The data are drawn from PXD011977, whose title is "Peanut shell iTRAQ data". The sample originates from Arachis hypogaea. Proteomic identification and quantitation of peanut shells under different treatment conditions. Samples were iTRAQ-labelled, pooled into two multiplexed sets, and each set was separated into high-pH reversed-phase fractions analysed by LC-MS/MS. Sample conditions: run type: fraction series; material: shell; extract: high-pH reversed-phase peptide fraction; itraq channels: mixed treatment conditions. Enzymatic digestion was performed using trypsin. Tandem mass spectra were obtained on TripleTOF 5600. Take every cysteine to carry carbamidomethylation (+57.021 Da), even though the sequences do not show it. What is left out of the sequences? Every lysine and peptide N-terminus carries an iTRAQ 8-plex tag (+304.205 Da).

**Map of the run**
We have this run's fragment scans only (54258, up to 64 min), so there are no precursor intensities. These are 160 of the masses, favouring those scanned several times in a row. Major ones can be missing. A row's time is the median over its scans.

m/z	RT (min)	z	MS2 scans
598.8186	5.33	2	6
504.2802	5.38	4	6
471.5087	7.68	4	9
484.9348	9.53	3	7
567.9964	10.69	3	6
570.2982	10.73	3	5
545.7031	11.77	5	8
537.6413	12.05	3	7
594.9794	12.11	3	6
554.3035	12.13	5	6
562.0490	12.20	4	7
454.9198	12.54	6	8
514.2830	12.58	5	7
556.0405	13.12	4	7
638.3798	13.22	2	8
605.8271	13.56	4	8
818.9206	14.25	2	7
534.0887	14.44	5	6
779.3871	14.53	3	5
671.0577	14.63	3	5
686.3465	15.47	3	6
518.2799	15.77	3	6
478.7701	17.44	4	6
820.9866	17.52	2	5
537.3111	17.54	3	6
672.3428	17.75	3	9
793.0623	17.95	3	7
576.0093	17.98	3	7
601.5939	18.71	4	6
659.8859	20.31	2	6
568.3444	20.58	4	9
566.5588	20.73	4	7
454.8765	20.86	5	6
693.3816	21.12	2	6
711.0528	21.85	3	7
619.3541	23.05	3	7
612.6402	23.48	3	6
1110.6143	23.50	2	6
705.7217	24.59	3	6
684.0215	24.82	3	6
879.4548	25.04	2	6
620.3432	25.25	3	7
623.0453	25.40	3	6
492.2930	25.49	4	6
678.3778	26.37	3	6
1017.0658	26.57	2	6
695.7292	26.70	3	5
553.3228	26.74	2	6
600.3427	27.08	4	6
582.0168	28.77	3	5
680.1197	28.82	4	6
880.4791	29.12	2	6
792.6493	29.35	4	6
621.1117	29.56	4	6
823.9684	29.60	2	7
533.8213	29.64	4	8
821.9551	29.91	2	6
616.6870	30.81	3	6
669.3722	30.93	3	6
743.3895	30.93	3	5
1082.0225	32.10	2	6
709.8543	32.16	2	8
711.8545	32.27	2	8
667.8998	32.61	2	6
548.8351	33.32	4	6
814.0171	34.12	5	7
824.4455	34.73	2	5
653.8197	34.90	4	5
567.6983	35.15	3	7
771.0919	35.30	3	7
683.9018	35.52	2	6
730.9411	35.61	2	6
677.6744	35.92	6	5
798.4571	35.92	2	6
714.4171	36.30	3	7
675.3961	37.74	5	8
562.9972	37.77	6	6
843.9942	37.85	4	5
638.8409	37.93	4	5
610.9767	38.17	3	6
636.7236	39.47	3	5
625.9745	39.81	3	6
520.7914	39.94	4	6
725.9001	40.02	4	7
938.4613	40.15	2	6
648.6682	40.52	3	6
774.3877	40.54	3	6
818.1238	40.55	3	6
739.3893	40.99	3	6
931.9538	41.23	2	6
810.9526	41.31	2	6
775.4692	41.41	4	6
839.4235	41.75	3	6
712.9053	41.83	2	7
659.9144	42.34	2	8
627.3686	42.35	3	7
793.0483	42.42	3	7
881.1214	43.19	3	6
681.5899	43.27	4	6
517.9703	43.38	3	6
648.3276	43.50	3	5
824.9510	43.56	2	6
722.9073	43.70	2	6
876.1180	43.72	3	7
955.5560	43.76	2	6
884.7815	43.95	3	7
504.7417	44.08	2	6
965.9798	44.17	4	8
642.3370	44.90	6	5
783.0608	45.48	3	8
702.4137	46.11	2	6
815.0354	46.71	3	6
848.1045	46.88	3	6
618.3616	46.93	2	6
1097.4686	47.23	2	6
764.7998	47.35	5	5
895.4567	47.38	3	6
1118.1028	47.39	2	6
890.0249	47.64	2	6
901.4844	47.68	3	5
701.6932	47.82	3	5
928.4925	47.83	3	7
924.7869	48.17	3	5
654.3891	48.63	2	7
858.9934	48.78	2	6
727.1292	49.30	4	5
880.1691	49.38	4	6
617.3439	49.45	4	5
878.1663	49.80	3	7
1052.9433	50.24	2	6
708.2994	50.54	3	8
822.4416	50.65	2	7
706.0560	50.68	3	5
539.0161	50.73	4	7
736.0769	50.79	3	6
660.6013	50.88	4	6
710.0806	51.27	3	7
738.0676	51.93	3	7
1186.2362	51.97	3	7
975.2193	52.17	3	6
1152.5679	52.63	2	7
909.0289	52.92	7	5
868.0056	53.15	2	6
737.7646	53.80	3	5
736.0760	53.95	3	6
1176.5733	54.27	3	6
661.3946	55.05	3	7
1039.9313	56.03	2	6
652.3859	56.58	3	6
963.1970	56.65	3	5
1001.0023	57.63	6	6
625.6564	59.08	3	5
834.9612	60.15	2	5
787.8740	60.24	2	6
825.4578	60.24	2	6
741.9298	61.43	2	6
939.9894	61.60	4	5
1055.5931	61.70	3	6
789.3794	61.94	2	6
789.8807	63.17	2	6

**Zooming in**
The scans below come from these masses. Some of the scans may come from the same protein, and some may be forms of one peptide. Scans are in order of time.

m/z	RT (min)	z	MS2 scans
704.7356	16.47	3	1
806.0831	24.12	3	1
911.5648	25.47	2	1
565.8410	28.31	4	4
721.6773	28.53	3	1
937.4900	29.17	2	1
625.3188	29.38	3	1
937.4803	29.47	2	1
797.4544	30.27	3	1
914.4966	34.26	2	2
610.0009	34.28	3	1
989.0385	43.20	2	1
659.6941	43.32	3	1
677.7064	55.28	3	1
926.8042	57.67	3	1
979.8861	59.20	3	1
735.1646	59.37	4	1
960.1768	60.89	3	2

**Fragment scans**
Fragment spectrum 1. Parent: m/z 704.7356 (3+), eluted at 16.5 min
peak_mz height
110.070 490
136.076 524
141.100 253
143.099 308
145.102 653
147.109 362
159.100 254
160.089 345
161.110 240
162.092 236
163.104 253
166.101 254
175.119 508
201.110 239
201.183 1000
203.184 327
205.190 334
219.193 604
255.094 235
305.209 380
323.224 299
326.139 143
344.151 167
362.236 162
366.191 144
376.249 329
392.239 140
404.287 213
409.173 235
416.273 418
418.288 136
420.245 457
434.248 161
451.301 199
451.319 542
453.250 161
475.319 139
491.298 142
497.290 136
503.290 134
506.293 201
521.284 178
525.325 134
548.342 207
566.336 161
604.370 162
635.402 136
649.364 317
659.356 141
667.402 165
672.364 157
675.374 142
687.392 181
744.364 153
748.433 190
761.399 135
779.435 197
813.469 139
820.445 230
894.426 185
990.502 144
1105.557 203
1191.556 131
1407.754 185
Ranked matches:
* AGVDNTRLLEATDK picked at isotope +1 (prob. 0.65)
From: Clp R domain-containing protein (Ahy_A04g017565, A0A445DBG1), if the peptide is right
Assignments:
m/z 376.249: b1
m/z 434.248: y5++
m/z 451.319: y1
m/z 548.342: y2-H2O
m/z 566.336: y2
m/z 667.402: y3
m/z 687.392: b10++
m/z 761.399: b5

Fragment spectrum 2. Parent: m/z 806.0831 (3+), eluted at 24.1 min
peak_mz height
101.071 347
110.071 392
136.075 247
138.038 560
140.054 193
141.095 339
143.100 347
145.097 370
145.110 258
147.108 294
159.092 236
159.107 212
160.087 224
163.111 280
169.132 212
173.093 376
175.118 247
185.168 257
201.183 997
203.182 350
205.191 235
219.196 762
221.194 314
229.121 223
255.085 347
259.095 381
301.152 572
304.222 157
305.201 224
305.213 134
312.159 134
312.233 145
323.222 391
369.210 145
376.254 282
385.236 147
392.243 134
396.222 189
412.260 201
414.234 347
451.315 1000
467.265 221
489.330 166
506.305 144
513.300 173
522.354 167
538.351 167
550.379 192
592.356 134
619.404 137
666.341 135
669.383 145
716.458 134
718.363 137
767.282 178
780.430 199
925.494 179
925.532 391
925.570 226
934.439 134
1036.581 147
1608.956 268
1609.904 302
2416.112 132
Ranked matches: no peptide assigned

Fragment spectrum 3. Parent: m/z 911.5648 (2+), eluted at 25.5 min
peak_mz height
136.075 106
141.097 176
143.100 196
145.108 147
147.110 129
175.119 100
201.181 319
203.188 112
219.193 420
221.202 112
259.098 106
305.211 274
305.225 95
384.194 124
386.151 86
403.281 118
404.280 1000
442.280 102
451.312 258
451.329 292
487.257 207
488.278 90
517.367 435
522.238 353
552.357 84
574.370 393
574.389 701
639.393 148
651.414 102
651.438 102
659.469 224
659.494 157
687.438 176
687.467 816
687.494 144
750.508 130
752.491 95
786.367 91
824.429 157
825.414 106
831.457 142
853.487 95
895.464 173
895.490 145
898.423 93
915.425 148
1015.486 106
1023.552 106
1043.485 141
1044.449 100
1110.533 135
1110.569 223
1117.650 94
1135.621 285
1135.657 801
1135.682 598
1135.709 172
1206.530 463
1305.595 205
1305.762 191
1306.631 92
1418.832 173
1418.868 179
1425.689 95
Ranked matches:
* VLGIPTANLSTK (prob. 0.99)
From: riboflavin kinase (Ahy_A03g011695, A0A445DRG8)
Assignments:
m/z 305.211: intact tag
m/z 404.280: b1
m/z 451.312: y1
m/z 517.367: b2
m/z 552.357: y2
m/z 574.389: b3
m/z 639.393: y3
m/z 659.469: a4
m/z 687.467: b4
m/z 752.491: y4
m/z 1117.650: y8-H2O
m/z 1135.657: y8
m/z 1305.762: y10
m/z 1418.868: y11

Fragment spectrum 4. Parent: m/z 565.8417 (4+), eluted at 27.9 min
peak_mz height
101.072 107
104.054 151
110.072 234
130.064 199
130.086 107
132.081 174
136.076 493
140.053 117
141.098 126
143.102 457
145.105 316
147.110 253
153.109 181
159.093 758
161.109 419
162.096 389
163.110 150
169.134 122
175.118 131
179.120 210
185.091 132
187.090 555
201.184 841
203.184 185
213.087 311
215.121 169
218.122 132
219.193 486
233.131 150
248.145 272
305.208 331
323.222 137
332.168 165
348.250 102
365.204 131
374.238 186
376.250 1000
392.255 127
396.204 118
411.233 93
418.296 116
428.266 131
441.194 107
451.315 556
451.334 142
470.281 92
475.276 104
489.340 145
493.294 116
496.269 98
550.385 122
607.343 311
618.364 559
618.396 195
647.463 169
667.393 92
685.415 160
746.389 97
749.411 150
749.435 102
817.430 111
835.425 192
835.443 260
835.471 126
Ranked matches:
* ALEMMLTSKPVK (prob. 0.99)
From: Uncharacterized protein (Ahy_B01g055664, A0A445AWT5)
Assignments:
m/z 104.054: immonium M
m/z 348.250: a1
m/z 376.250: b1
m/z 451.315: y1
m/z 489.340: b2
m/z 550.385: y2
m/z 618.364: b3
m/z 749.411: b4

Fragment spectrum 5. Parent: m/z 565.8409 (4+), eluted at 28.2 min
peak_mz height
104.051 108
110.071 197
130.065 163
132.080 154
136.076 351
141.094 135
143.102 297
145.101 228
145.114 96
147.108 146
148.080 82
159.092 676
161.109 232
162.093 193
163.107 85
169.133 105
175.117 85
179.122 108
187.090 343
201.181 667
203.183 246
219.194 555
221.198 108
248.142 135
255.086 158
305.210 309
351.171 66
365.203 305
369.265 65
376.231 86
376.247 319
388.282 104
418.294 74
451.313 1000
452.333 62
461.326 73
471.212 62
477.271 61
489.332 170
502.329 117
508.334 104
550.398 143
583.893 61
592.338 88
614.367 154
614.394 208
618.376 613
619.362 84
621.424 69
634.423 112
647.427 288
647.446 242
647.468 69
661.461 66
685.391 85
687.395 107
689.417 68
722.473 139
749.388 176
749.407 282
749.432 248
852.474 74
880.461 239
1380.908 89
The same precursor as scan 4 and at about the same time. Recurring here: scan 4's b1, b2, b3, b4, y1 and y2.
Ranked matches:
* ALEMMLTSKPVK (prob. 0.99)
From: Uncharacterized protein (Ahy_B01g055664, A0A445AWT5)
Assignments:
m/z 104.051: immonium M
m/z 376.247: b1
m/z 451.313: y1
m/z 489.332: b2
m/z 550.398: y2
m/z 583.893: y5++
m/z 618.376: b3
m/z 634.423: y6++
m/z 647.446: y3
m/z 749.407: b4
m/z 880.461: b5
m/z 1380.908: y7

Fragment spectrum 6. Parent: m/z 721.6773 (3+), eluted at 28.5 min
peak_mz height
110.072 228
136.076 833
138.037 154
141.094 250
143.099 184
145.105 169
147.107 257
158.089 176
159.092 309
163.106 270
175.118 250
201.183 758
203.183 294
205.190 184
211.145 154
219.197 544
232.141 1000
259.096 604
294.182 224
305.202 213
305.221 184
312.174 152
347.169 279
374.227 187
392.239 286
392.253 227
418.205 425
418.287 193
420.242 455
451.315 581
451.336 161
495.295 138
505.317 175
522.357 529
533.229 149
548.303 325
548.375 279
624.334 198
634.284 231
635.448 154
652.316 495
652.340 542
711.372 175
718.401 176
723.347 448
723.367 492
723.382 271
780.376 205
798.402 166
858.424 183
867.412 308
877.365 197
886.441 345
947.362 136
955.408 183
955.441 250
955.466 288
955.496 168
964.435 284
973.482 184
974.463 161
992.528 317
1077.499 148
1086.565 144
Ranked matches:
* SMEAYSLLSNETDAN(+0.98)GR (prob. 0.99)
From: Agmatine deiminase (Ahy_A10g050352, A0A445B963)
Assignments:
m/z 136.076: immonium Y
m/z 175.118: y1
m/z 232.141: y2
m/z 347.169: y3
m/z 392.239: b1
m/z 418.205: y4
m/z 495.295: a2
m/z 533.229: y5
m/z 624.334: a3
m/z 634.284: y6
m/z 652.316: b3
m/z 723.367: b4
m/z 877.365: y8
m/z 886.441: b5
m/z 947.362: y9-NH3
m/z 955.441: b6-H2O
m/z 1077.499: y10
m/z 1086.565: b7

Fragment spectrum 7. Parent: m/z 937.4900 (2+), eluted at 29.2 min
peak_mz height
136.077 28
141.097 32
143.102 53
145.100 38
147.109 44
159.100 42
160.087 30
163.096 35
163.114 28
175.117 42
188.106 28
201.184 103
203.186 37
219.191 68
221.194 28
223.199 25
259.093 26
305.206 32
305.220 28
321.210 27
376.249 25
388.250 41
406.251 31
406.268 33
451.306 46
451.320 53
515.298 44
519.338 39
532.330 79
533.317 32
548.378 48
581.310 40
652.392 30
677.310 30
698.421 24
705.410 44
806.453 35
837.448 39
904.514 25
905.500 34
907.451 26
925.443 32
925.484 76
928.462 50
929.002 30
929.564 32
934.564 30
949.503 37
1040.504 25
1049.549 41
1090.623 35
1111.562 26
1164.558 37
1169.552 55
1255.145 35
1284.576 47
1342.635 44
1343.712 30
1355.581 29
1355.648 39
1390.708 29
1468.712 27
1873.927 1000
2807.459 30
Ranked matches:
* TLADEDTYEPFLR (prob. 0.90)
From: V-type proton ATPase subunit H (Ahy_Scaffold1g106846, A0A444WSL6)
Assignments:
m/z 136.077: immonium Y
m/z 175.117: y1
m/z 406.268: b1
m/z 515.298: y4-NH3
m/z 519.338: b2
m/z 532.330: y4
m/z 705.410: b4
m/z 907.451: y7-H2O
m/z 925.484: y7
m/z 928.462: p-H2O++
m/z 1040.504: y8
m/z 1169.552: y9
m/z 1284.576: y10
m/z 1342.635: b9
m/z 1468.712: y12

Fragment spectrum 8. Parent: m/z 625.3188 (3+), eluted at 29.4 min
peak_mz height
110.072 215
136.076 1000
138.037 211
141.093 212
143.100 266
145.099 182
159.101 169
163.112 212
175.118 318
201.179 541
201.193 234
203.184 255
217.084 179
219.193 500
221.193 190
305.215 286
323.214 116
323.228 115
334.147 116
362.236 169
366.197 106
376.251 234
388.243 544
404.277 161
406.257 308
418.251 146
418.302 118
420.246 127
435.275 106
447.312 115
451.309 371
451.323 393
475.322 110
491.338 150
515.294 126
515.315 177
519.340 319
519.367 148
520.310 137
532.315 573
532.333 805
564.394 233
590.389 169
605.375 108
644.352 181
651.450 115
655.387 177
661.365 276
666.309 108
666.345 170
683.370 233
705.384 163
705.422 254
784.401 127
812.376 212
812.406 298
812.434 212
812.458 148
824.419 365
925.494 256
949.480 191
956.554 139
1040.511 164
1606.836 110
Same neutral mass as scan 7, at another charge and at about the same time. The peaks in common include scan 7's b1, b2, b4, y1, y4, y7 and y8.
Ranked matches:
* TLADEDTYEPFLR (prob. 0.99)
From: V-type proton ATPase subunit H (Ahy_Scaffold1g106846, A0A444WSL6)
Assignments:
m/z 136.076: immonium Y
m/z 175.118: y1
m/z 305.215: intact tag
m/z 406.257: b1
m/z 418.251: y3-NH3
m/z 435.275: y3
m/z 515.294: y4-NH3
m/z 519.340: b2
m/z 532.333: y4
m/z 590.389: b3
m/z 644.352: y5-NH3
m/z 661.365: y5
m/z 705.422: b4
m/z 824.419: y6
m/z 925.494: y7
m/z 949.480: b6
m/z 1040.511: y8

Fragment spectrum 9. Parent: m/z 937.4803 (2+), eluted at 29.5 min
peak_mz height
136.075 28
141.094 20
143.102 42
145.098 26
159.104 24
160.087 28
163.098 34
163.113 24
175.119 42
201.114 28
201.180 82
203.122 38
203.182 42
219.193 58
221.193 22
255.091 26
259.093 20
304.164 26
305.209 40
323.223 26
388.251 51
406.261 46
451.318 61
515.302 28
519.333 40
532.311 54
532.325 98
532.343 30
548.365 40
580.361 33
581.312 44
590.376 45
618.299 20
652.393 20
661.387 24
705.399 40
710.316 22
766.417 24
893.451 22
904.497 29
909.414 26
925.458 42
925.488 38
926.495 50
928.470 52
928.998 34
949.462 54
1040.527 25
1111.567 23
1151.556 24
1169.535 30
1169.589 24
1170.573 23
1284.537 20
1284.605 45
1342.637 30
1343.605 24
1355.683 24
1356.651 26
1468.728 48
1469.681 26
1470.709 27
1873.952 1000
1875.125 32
Same neutral mass as scan 8, at another charge and at about the same time. Recurring here: scan 8's b1, b3, b6, y1, y4 and y7.
Ranked matches:
* TLADEDTYEPFLR (prob. 0.99)
From: V-type proton ATPase subunit H (Ahy_Scaffold1g106846, A0A444WSL6)
Assignments:
m/z 136.075: immonium Y
m/z 175.119: y1
m/z 406.261: b1
m/z 515.302: y4-NH3
m/z 532.325: y4
m/z 590.376: b3
m/z 705.399: b4
m/z 925.488: y7
m/z 928.470: p-H2O++
m/z 949.462: b6
m/z 1151.556: y9-H2O
m/z 1169.535: y9
m/z 1342.637: b9
m/z 1873.952: p

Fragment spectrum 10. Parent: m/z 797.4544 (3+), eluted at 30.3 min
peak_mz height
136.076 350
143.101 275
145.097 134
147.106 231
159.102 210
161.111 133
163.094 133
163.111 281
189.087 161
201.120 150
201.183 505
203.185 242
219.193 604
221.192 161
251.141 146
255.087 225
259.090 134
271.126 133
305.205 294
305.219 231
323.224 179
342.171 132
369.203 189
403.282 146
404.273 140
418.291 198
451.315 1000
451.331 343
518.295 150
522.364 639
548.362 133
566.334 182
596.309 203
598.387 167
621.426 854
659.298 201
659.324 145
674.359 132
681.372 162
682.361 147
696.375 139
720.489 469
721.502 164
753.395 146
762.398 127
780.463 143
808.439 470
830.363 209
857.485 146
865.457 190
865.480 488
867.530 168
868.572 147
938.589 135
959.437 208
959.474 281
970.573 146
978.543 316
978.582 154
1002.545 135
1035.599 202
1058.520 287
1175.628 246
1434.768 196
Ranked matches:
* SGM(+15.99)VLGLGTGSTAAFVVAK (prob. 0.99)
From: ribose-5-phosphate isomerase (Ahy_A06g027501, A0A445CNX2)
Assignments:
m/z 451.315: y1
m/z 522.364: y2
m/z 596.309: b3
m/z 621.426: y3
m/z 720.489: y4
m/z 780.463: a5
m/z 808.439: b5
m/z 865.480: b6
m/z 938.589: y6
m/z 978.543: b7
m/z 1035.599: b8
m/z 1175.628: b10-H2O
m/z 1434.768: b13-H2O

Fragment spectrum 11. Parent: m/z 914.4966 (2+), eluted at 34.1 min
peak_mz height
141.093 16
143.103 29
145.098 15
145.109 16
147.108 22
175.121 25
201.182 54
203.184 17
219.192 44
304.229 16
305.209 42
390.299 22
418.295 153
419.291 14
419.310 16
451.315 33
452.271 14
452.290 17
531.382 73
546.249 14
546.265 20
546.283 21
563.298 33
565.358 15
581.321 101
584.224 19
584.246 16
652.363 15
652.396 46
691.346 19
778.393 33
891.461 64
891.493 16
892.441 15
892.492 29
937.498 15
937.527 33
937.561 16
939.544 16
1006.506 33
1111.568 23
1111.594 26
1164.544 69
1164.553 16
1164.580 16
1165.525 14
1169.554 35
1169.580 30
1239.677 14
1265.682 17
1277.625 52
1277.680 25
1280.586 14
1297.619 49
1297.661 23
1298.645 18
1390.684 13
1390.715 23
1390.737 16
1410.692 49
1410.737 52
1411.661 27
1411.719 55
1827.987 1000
Ranked matches:
* LIQYDISGAPFGSR (prob. 0.99)
From: Nicalin (Ahy_B03g068667, A0A445AAF9)
Assignments:
m/z 175.121: y1
m/z 390.299: a1
m/z 418.295: b1
m/z 531.382: b2
m/z 546.265: y5-NH3
m/z 563.298: y5
m/z 691.346: y7
m/z 778.393: y8
m/z 891.461: y9
m/z 937.527: b5
m/z 1006.506: y10
m/z 1169.554: y11
m/z 1265.682: b9
m/z 1280.586: y12-NH3
m/z 1297.619: y12
m/z 1410.692: y13
m/z 1827.987: p
Probably co-isolated: FEPNQEDLILQGDSSISNK, charge 3, m/z 914.82; its peaks: y1 451.315, y2 565.358, b2 581.321, y6 939.544, b7 1164.544, b8 1277.625, b9 1390.715

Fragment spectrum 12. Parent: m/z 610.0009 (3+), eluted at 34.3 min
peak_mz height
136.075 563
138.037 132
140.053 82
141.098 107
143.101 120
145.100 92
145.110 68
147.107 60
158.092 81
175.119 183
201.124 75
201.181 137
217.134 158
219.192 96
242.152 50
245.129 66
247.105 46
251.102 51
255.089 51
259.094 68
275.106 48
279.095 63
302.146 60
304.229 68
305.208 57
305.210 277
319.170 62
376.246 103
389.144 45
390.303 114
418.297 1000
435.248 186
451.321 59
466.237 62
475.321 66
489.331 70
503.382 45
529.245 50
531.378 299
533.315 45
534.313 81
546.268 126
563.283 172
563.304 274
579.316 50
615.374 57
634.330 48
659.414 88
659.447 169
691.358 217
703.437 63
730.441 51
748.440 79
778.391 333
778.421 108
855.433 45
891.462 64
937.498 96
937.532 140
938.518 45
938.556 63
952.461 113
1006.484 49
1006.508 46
The same neutral mass as scan 11, in a different charge state and at about the same time. Recurring here: scan 11's b2, b5, y1, y5, y7, y8, y9 and y10.
Ranked matches:
* LIQYDISGAPFGSR (prob. 0.99)
From: Nicalin (Ahy_B03g068667, A0A445AAF9)
Assignments:
m/z 136.075: immonium Y
m/z 158.092: y1-NH3
m/z 175.119: y1
m/z 201.124: int. IS
m/z 242.152: int. IQ
m/z 245.129: y2-NH3
m/z 302.146: y3-NH3
m/z 305.210: intact tag
m/z 319.170: y3
m/z 390.303: a1
m/z 418.297: b1
m/z 466.237: y4
m/z 503.382: a2
m/z 531.378: b2
m/z 546.268: y5-NH3
m/z 563.304: y5
m/z 634.330: y6
m/z 659.447: b3
m/z 691.358: y7
m/z 778.391: y8
m/z 891.462: y9
m/z 937.532: b5
m/z 1006.484: y10

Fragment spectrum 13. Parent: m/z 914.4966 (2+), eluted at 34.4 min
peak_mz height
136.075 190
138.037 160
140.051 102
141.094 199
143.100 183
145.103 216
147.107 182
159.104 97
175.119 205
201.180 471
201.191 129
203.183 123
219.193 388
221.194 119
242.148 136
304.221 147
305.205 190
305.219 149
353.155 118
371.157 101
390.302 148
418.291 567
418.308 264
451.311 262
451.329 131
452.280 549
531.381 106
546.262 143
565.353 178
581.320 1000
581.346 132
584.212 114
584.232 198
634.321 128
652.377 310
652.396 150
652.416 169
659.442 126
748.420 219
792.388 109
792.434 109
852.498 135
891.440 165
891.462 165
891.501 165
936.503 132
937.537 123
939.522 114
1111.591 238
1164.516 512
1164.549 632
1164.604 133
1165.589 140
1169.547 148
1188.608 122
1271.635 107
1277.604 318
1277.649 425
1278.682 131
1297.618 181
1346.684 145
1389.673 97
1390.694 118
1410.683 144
The same precursor as scan 11 and at about the same time. Recurring here: that scan's b1, b2, b5, y1, y9, y11, y12 and y13.
Ranked matches:
* LIQYDISGAPFGSR (prob. 0.90)
From: Nicalin (Ahy_B03g068667, A0A445AAF9)
Assignments:
m/z 136.075: immonium Y
m/z 175.119: y1
m/z 390.302: a1
m/z 418.291: b1
m/z 531.381: b2
m/z 546.262: y5-NH3
m/z 634.321: y6
m/z 659.442: b3
m/z 891.462: y9
m/z 937.537: b5
m/z 1169.547: y11
m/z 1297.618: y12
m/z 1410.683: y13

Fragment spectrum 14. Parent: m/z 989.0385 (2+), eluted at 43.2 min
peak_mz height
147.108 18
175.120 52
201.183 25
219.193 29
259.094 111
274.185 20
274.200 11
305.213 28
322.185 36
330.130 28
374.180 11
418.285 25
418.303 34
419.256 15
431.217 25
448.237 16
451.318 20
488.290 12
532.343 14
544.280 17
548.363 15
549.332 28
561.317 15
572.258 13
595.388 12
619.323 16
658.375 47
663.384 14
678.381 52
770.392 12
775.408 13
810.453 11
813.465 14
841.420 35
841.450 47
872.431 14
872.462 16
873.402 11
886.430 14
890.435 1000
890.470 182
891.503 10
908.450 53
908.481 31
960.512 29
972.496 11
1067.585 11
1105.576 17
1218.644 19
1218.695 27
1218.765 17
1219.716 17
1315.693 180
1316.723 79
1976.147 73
Ranked matches:
* GGLMFWADSLGSK (prob. 0.45)
* GGIMFWADSLGSK (prob. 0.45)
From: Uncharacterized protein (Ahy_B01g055664, A0A445AWT5)
Assignments for the first candidate:
m/z 305.213: intact tag
m/z 419.256: b2
m/z 451.318: y1
m/z 532.343: b3
m/z 663.384: b4
m/z 810.453: b5
m/z 1067.585: b7

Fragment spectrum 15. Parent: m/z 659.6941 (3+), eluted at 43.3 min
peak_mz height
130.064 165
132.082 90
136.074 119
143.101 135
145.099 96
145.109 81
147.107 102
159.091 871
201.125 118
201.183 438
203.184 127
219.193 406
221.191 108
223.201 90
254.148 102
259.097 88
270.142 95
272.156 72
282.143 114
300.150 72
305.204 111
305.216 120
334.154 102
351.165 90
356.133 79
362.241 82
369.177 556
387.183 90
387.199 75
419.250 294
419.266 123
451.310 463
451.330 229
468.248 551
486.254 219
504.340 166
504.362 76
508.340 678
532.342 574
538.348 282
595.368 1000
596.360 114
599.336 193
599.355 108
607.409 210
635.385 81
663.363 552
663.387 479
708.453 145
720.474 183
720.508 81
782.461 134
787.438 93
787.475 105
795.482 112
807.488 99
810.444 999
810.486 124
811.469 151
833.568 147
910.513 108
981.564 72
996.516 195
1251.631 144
Ranked matches:
* GGLMFWADSLGSK (prob. 0.50)
* GGIMFWADSLGSK (prob. 0.50)
From: Uncharacterized protein (Ahy_B01g055664, A0A445AWT5)
Assignments for the first candidate:
m/z 159.091: immonium W
m/z 334.154: int. FW
m/z 387.183: int. ADSL
m/z 419.250: b2
m/z 451.310: y1
m/z 504.340: a3
m/z 532.342: b3
m/z 538.348: y2
m/z 595.368: y3
m/z 635.385: a4
m/z 663.387: b4
m/z 708.453: y4
m/z 795.482: y5
m/z 810.444: b5
m/z 910.513: y6
m/z 981.564: y7
m/z 996.516: b6
m/z 1251.631: b9-H2O

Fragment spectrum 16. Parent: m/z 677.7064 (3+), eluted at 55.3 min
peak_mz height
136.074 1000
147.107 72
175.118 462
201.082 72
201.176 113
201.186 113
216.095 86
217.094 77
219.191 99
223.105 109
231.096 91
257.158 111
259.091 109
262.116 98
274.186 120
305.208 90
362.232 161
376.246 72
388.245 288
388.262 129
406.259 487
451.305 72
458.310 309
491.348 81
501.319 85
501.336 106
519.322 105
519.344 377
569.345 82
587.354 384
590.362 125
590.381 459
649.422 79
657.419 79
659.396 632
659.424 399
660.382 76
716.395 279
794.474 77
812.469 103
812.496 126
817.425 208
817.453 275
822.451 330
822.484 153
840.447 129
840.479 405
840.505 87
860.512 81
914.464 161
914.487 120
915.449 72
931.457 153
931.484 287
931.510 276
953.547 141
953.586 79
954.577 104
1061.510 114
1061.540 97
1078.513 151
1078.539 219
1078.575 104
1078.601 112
Ranked matches:
* TLASYLFNTEEALVR (prob. 0.99)
From: Clp R domain-containing protein (Ahy_A04g017565, A0A445DBG1)
Assignments:
m/z 136.074: immonium Y
m/z 175.118: y1
m/z 231.096: int. TE
m/z 257.158: y2-NH3
m/z 259.091: int. EE
m/z 262.116: int. FN
m/z 274.186: y2
m/z 406.259: b1
m/z 458.310: y4
m/z 491.348: a2
m/z 501.336: b2-H2O
m/z 519.344: b2
m/z 569.345: y5-H2O
m/z 587.354: y5
m/z 590.381: b3
m/z 659.396: b4-H2O
m/z 716.395: y6
m/z 817.453: y7
m/z 822.451: b5-H2O
m/z 840.479: b5
m/z 914.464: y8-NH3
m/z 931.484: y8
m/z 953.547: b6
m/z 1061.540: y9-NH3
m/z 1078.539: y9

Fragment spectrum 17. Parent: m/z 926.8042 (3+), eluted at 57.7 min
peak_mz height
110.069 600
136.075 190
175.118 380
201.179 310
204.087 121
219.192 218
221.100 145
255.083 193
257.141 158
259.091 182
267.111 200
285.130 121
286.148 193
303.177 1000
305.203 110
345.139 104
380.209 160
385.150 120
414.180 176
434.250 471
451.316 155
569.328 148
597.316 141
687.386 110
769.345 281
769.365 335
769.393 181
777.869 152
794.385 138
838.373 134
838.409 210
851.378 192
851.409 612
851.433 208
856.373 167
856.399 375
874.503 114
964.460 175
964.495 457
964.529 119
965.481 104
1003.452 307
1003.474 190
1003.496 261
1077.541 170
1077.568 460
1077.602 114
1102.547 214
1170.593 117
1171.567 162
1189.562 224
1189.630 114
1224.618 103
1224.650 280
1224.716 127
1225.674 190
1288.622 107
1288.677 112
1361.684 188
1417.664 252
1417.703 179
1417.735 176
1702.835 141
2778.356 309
Ranked matches:
* EYGDSFVSVEHFLLGFTQDQR (prob. 0.90)
From: Clp R domain-containing protein (Ahy_A04g017565, A0A445DBG1)
Assignments:
m/z 110.069: immonium H
m/z 136.075: immonium Y
m/z 175.118: y1
m/z 286.148: y2-NH3
m/z 303.177: y2
m/z 345.139: int. TQD
m/z 414.180: int. EHF
m/z 434.250: b1
m/z 569.328: a2
m/z 597.316: b2
m/z 769.365: b4
m/z 777.869: b11++
m/z 794.385: y6
m/z 838.373: b5-H2O
m/z 851.409: y7
m/z 856.399: b5
m/z 964.495: y8
m/z 1003.474: b6
m/z 1077.568: y9
m/z 1102.547: b7
m/z 1171.567: b8-H2O
m/z 1189.562: b8
m/z 1224.650: y10
m/z 1288.622: b9
m/z 1361.684: y11
m/z 1417.664: b10
m/z 2778.356: p

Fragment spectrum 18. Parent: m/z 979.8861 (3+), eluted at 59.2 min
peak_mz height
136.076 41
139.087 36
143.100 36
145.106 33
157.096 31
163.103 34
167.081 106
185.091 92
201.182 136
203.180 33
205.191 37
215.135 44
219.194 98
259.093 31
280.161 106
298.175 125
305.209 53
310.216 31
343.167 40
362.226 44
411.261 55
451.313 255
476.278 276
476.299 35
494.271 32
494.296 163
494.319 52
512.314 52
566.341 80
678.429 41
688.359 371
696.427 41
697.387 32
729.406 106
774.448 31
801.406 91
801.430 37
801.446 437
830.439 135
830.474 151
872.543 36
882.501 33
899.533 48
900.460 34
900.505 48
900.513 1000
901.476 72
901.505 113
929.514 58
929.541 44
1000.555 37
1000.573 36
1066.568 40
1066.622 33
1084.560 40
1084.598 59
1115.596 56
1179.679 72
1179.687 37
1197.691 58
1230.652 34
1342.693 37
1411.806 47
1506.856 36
Ranked matches:
* GNPDLVPSLLTLALNDAVTYDK (prob. 0.99)
From: Thylakoid lumenal 29 kDa protein, chloroplastic (Ahy_B07g086175, A0A444Y967)
Assignments:
m/z 136.076: immonium Y
m/z 157.096: int. PS-CO
m/z 167.081: int. PS-H2O
m/z 185.091: int. PS
m/z 298.175: int. PSL
m/z 411.261: int. PSLL
m/z 451.313: y1
m/z 476.278: b2
m/z 566.341: y2
m/z 688.359: b4
m/z 729.406: y3
m/z 801.446: b5
m/z 882.501: b6-H2O
m/z 900.513: b6
m/z 929.514: y5
m/z 1000.555: y6
m/z 1066.568: b8-H2O
m/z 1084.598: b8
m/z 1115.596: y7
m/z 1179.679: b9-H2O
m/z 1197.691: b9
m/z 1342.693: y9
m/z 1411.806: b11
m/z 1506.856: b12-H2O

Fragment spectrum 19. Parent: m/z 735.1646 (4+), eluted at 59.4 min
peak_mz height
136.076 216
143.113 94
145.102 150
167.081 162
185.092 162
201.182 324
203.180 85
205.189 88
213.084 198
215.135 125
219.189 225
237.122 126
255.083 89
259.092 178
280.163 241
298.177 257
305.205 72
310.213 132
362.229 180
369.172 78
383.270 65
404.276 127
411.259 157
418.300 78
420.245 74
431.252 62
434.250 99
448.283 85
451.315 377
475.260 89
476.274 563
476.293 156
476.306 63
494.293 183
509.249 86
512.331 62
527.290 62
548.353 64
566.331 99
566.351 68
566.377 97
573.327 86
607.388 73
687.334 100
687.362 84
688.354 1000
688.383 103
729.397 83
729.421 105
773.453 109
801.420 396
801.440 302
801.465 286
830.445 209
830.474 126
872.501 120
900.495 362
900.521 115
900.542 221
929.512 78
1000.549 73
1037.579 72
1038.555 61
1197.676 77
Same neutral mass as scan 18, at another charge and at about the same time. Recurring here: that scan's b5, b6, b9, y1, y2, y3, y5 and y6.
Ranked matches:
* GNPDLVPSLLTLALNDAVTYDK (prob. 0.99)
From: Thylakoid lumenal 29 kDa protein, chloroplastic (Ahy_B07g086175, A0A444Y967)
Assignments:
m/z 136.076: immonium Y
m/z 310.213: int. LVP
m/z 362.229: b1
m/z 411.259: int. PSLL
m/z 448.283: a2
m/z 451.315: y1
m/z 476.274: b2
m/z 566.351: y2
m/z 573.327: b3
m/z 688.354: b4
m/z 729.397: y3
m/z 801.440: b5
m/z 830.445: y4
m/z 900.521: b6
m/z 929.512: y5
m/z 1000.549: y6
m/z 1197.676: b9

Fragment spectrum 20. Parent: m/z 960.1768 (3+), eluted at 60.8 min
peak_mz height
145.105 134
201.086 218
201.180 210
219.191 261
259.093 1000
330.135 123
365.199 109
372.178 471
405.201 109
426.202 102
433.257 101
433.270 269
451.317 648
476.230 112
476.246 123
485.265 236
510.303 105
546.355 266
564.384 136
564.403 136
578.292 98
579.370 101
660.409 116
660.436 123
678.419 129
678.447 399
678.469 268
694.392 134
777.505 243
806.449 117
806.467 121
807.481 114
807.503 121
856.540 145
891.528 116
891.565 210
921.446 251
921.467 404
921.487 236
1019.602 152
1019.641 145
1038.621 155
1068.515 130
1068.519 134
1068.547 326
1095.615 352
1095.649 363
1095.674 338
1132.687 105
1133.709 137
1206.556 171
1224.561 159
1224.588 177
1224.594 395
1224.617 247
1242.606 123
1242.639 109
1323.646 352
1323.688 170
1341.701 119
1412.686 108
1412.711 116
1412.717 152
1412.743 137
Ranked matches:
* QIMEDFSSVAEELGFNVNLK (prob. 0.99)
From: Nicalin (Ahy_B03g068667, A0A445AAF9)
Assignments:
m/z 372.178: int. EEL
m/z 433.270: b1
m/z 451.317: y1
m/z 546.355: b2
m/z 564.403: y2
m/z 660.436: y3-H2O
m/z 678.447: y3
m/z 777.505: y4
m/z 806.449: b4
m/z 891.565: y5
m/z 921.467: b5
m/z 1038.621: y6
m/z 1068.547: b6
m/z 1095.649: y7
m/z 1224.588: b8-H2O
m/z 1242.606: b8
m/z 1323.646: b9-H2O
m/z 1412.711: b10

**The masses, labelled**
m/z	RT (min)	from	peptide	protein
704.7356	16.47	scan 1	AGVDNTRLLEATDK picked at isotope +1 (uncertain)	Clp R domain-containing protein (A0A445DBG1), if the peptide is right
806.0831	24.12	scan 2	unlabelled	-
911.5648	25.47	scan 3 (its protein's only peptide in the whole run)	VLGIPTANLSTK	riboflavin kinase (A0A445DRG8) (rests on one peptide)
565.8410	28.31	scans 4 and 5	ALEMMLTSKPVK	Uncharacterized protein (A0A445AWT5)
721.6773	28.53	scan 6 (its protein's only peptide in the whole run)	SMEAYSLLSNETDAN(+0.98)GR	Agmatine deiminase (A0A445B963) (rests on one peptide)
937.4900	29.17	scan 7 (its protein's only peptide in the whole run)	TLADEDTYEPFLR	V-type proton ATPase subunit H (A0A444WSL6) (rests on one peptide)
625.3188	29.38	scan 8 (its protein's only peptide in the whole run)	TLADEDTYEPFLR	V-type proton ATPase subunit H (A0A444WSL6) (rests on one peptide)
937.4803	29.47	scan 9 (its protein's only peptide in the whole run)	TLADEDTYEPFLR	V-type proton ATPase subunit H (A0A444WSL6) (rests on one peptide)
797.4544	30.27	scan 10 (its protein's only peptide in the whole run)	SGM(+15.99)VLGLGTGSTAAFVVAK	ribose-5-phosphate isomerase (A0A445CNX2) (rests on one peptide)
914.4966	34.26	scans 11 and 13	LIQYDISGAPFGSR	Nicalin (A0A445AAF9)
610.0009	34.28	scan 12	LIQYDISGAPFGSR	Nicalin (A0A445AAF9)
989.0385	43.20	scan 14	GGLMFWADSLGSK (I or L uncertain)	Uncharacterized protein (A0A445AWT5)
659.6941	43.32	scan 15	GGLMFWADSLGSK (I or L uncertain)	Uncharacterized protein (A0A445AWT5)
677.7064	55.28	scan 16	TLASYLFNTEEALVR	Clp R domain-containing protein (A0A445DBG1)
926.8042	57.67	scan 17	EYGDSFVSVEHFLLGFTQDQR	Clp R domain-containing protein (A0A445DBG1)
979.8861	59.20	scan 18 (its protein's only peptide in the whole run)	GNPDLVPSLLTLALNDAVTYDK	Thylakoid lumenal 29 kDa protein, chloroplastic (A0A444Y967) (rests on one peptide)
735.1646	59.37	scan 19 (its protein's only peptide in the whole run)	GNPDLVPSLLTLALNDAVTYDK	Thylakoid lumenal 29 kDa protein, chloroplastic (A0A444Y967) (rests on one peptide)
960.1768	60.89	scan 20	QIMEDFSSVAEELGFNVNLK	Nicalin (A0A445AAF9)

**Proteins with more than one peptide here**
- Scans 4, 5, 14 and 15: 2 peptides of Uncharacterized protein (Ahy_B01g055664, A0A445AWT5). These scans cover residues 159-170 and 665-677 of its 721 residues.
- Scans 11, 12, 13 and 20: 2 peptides of Nicalin (Ahy_B03g068667, A0A445AAF9). These scans cover residues 43-56 and 337-356 of its 587 residues.
- Scans 16 and 17: 2 peptides of Clp R domain-containing protein (Ahy_A04g017565, A0A445DBG1). These scans cover residues 183-203 and 704-718 of its 980 residues. Scan 1 may belong here too.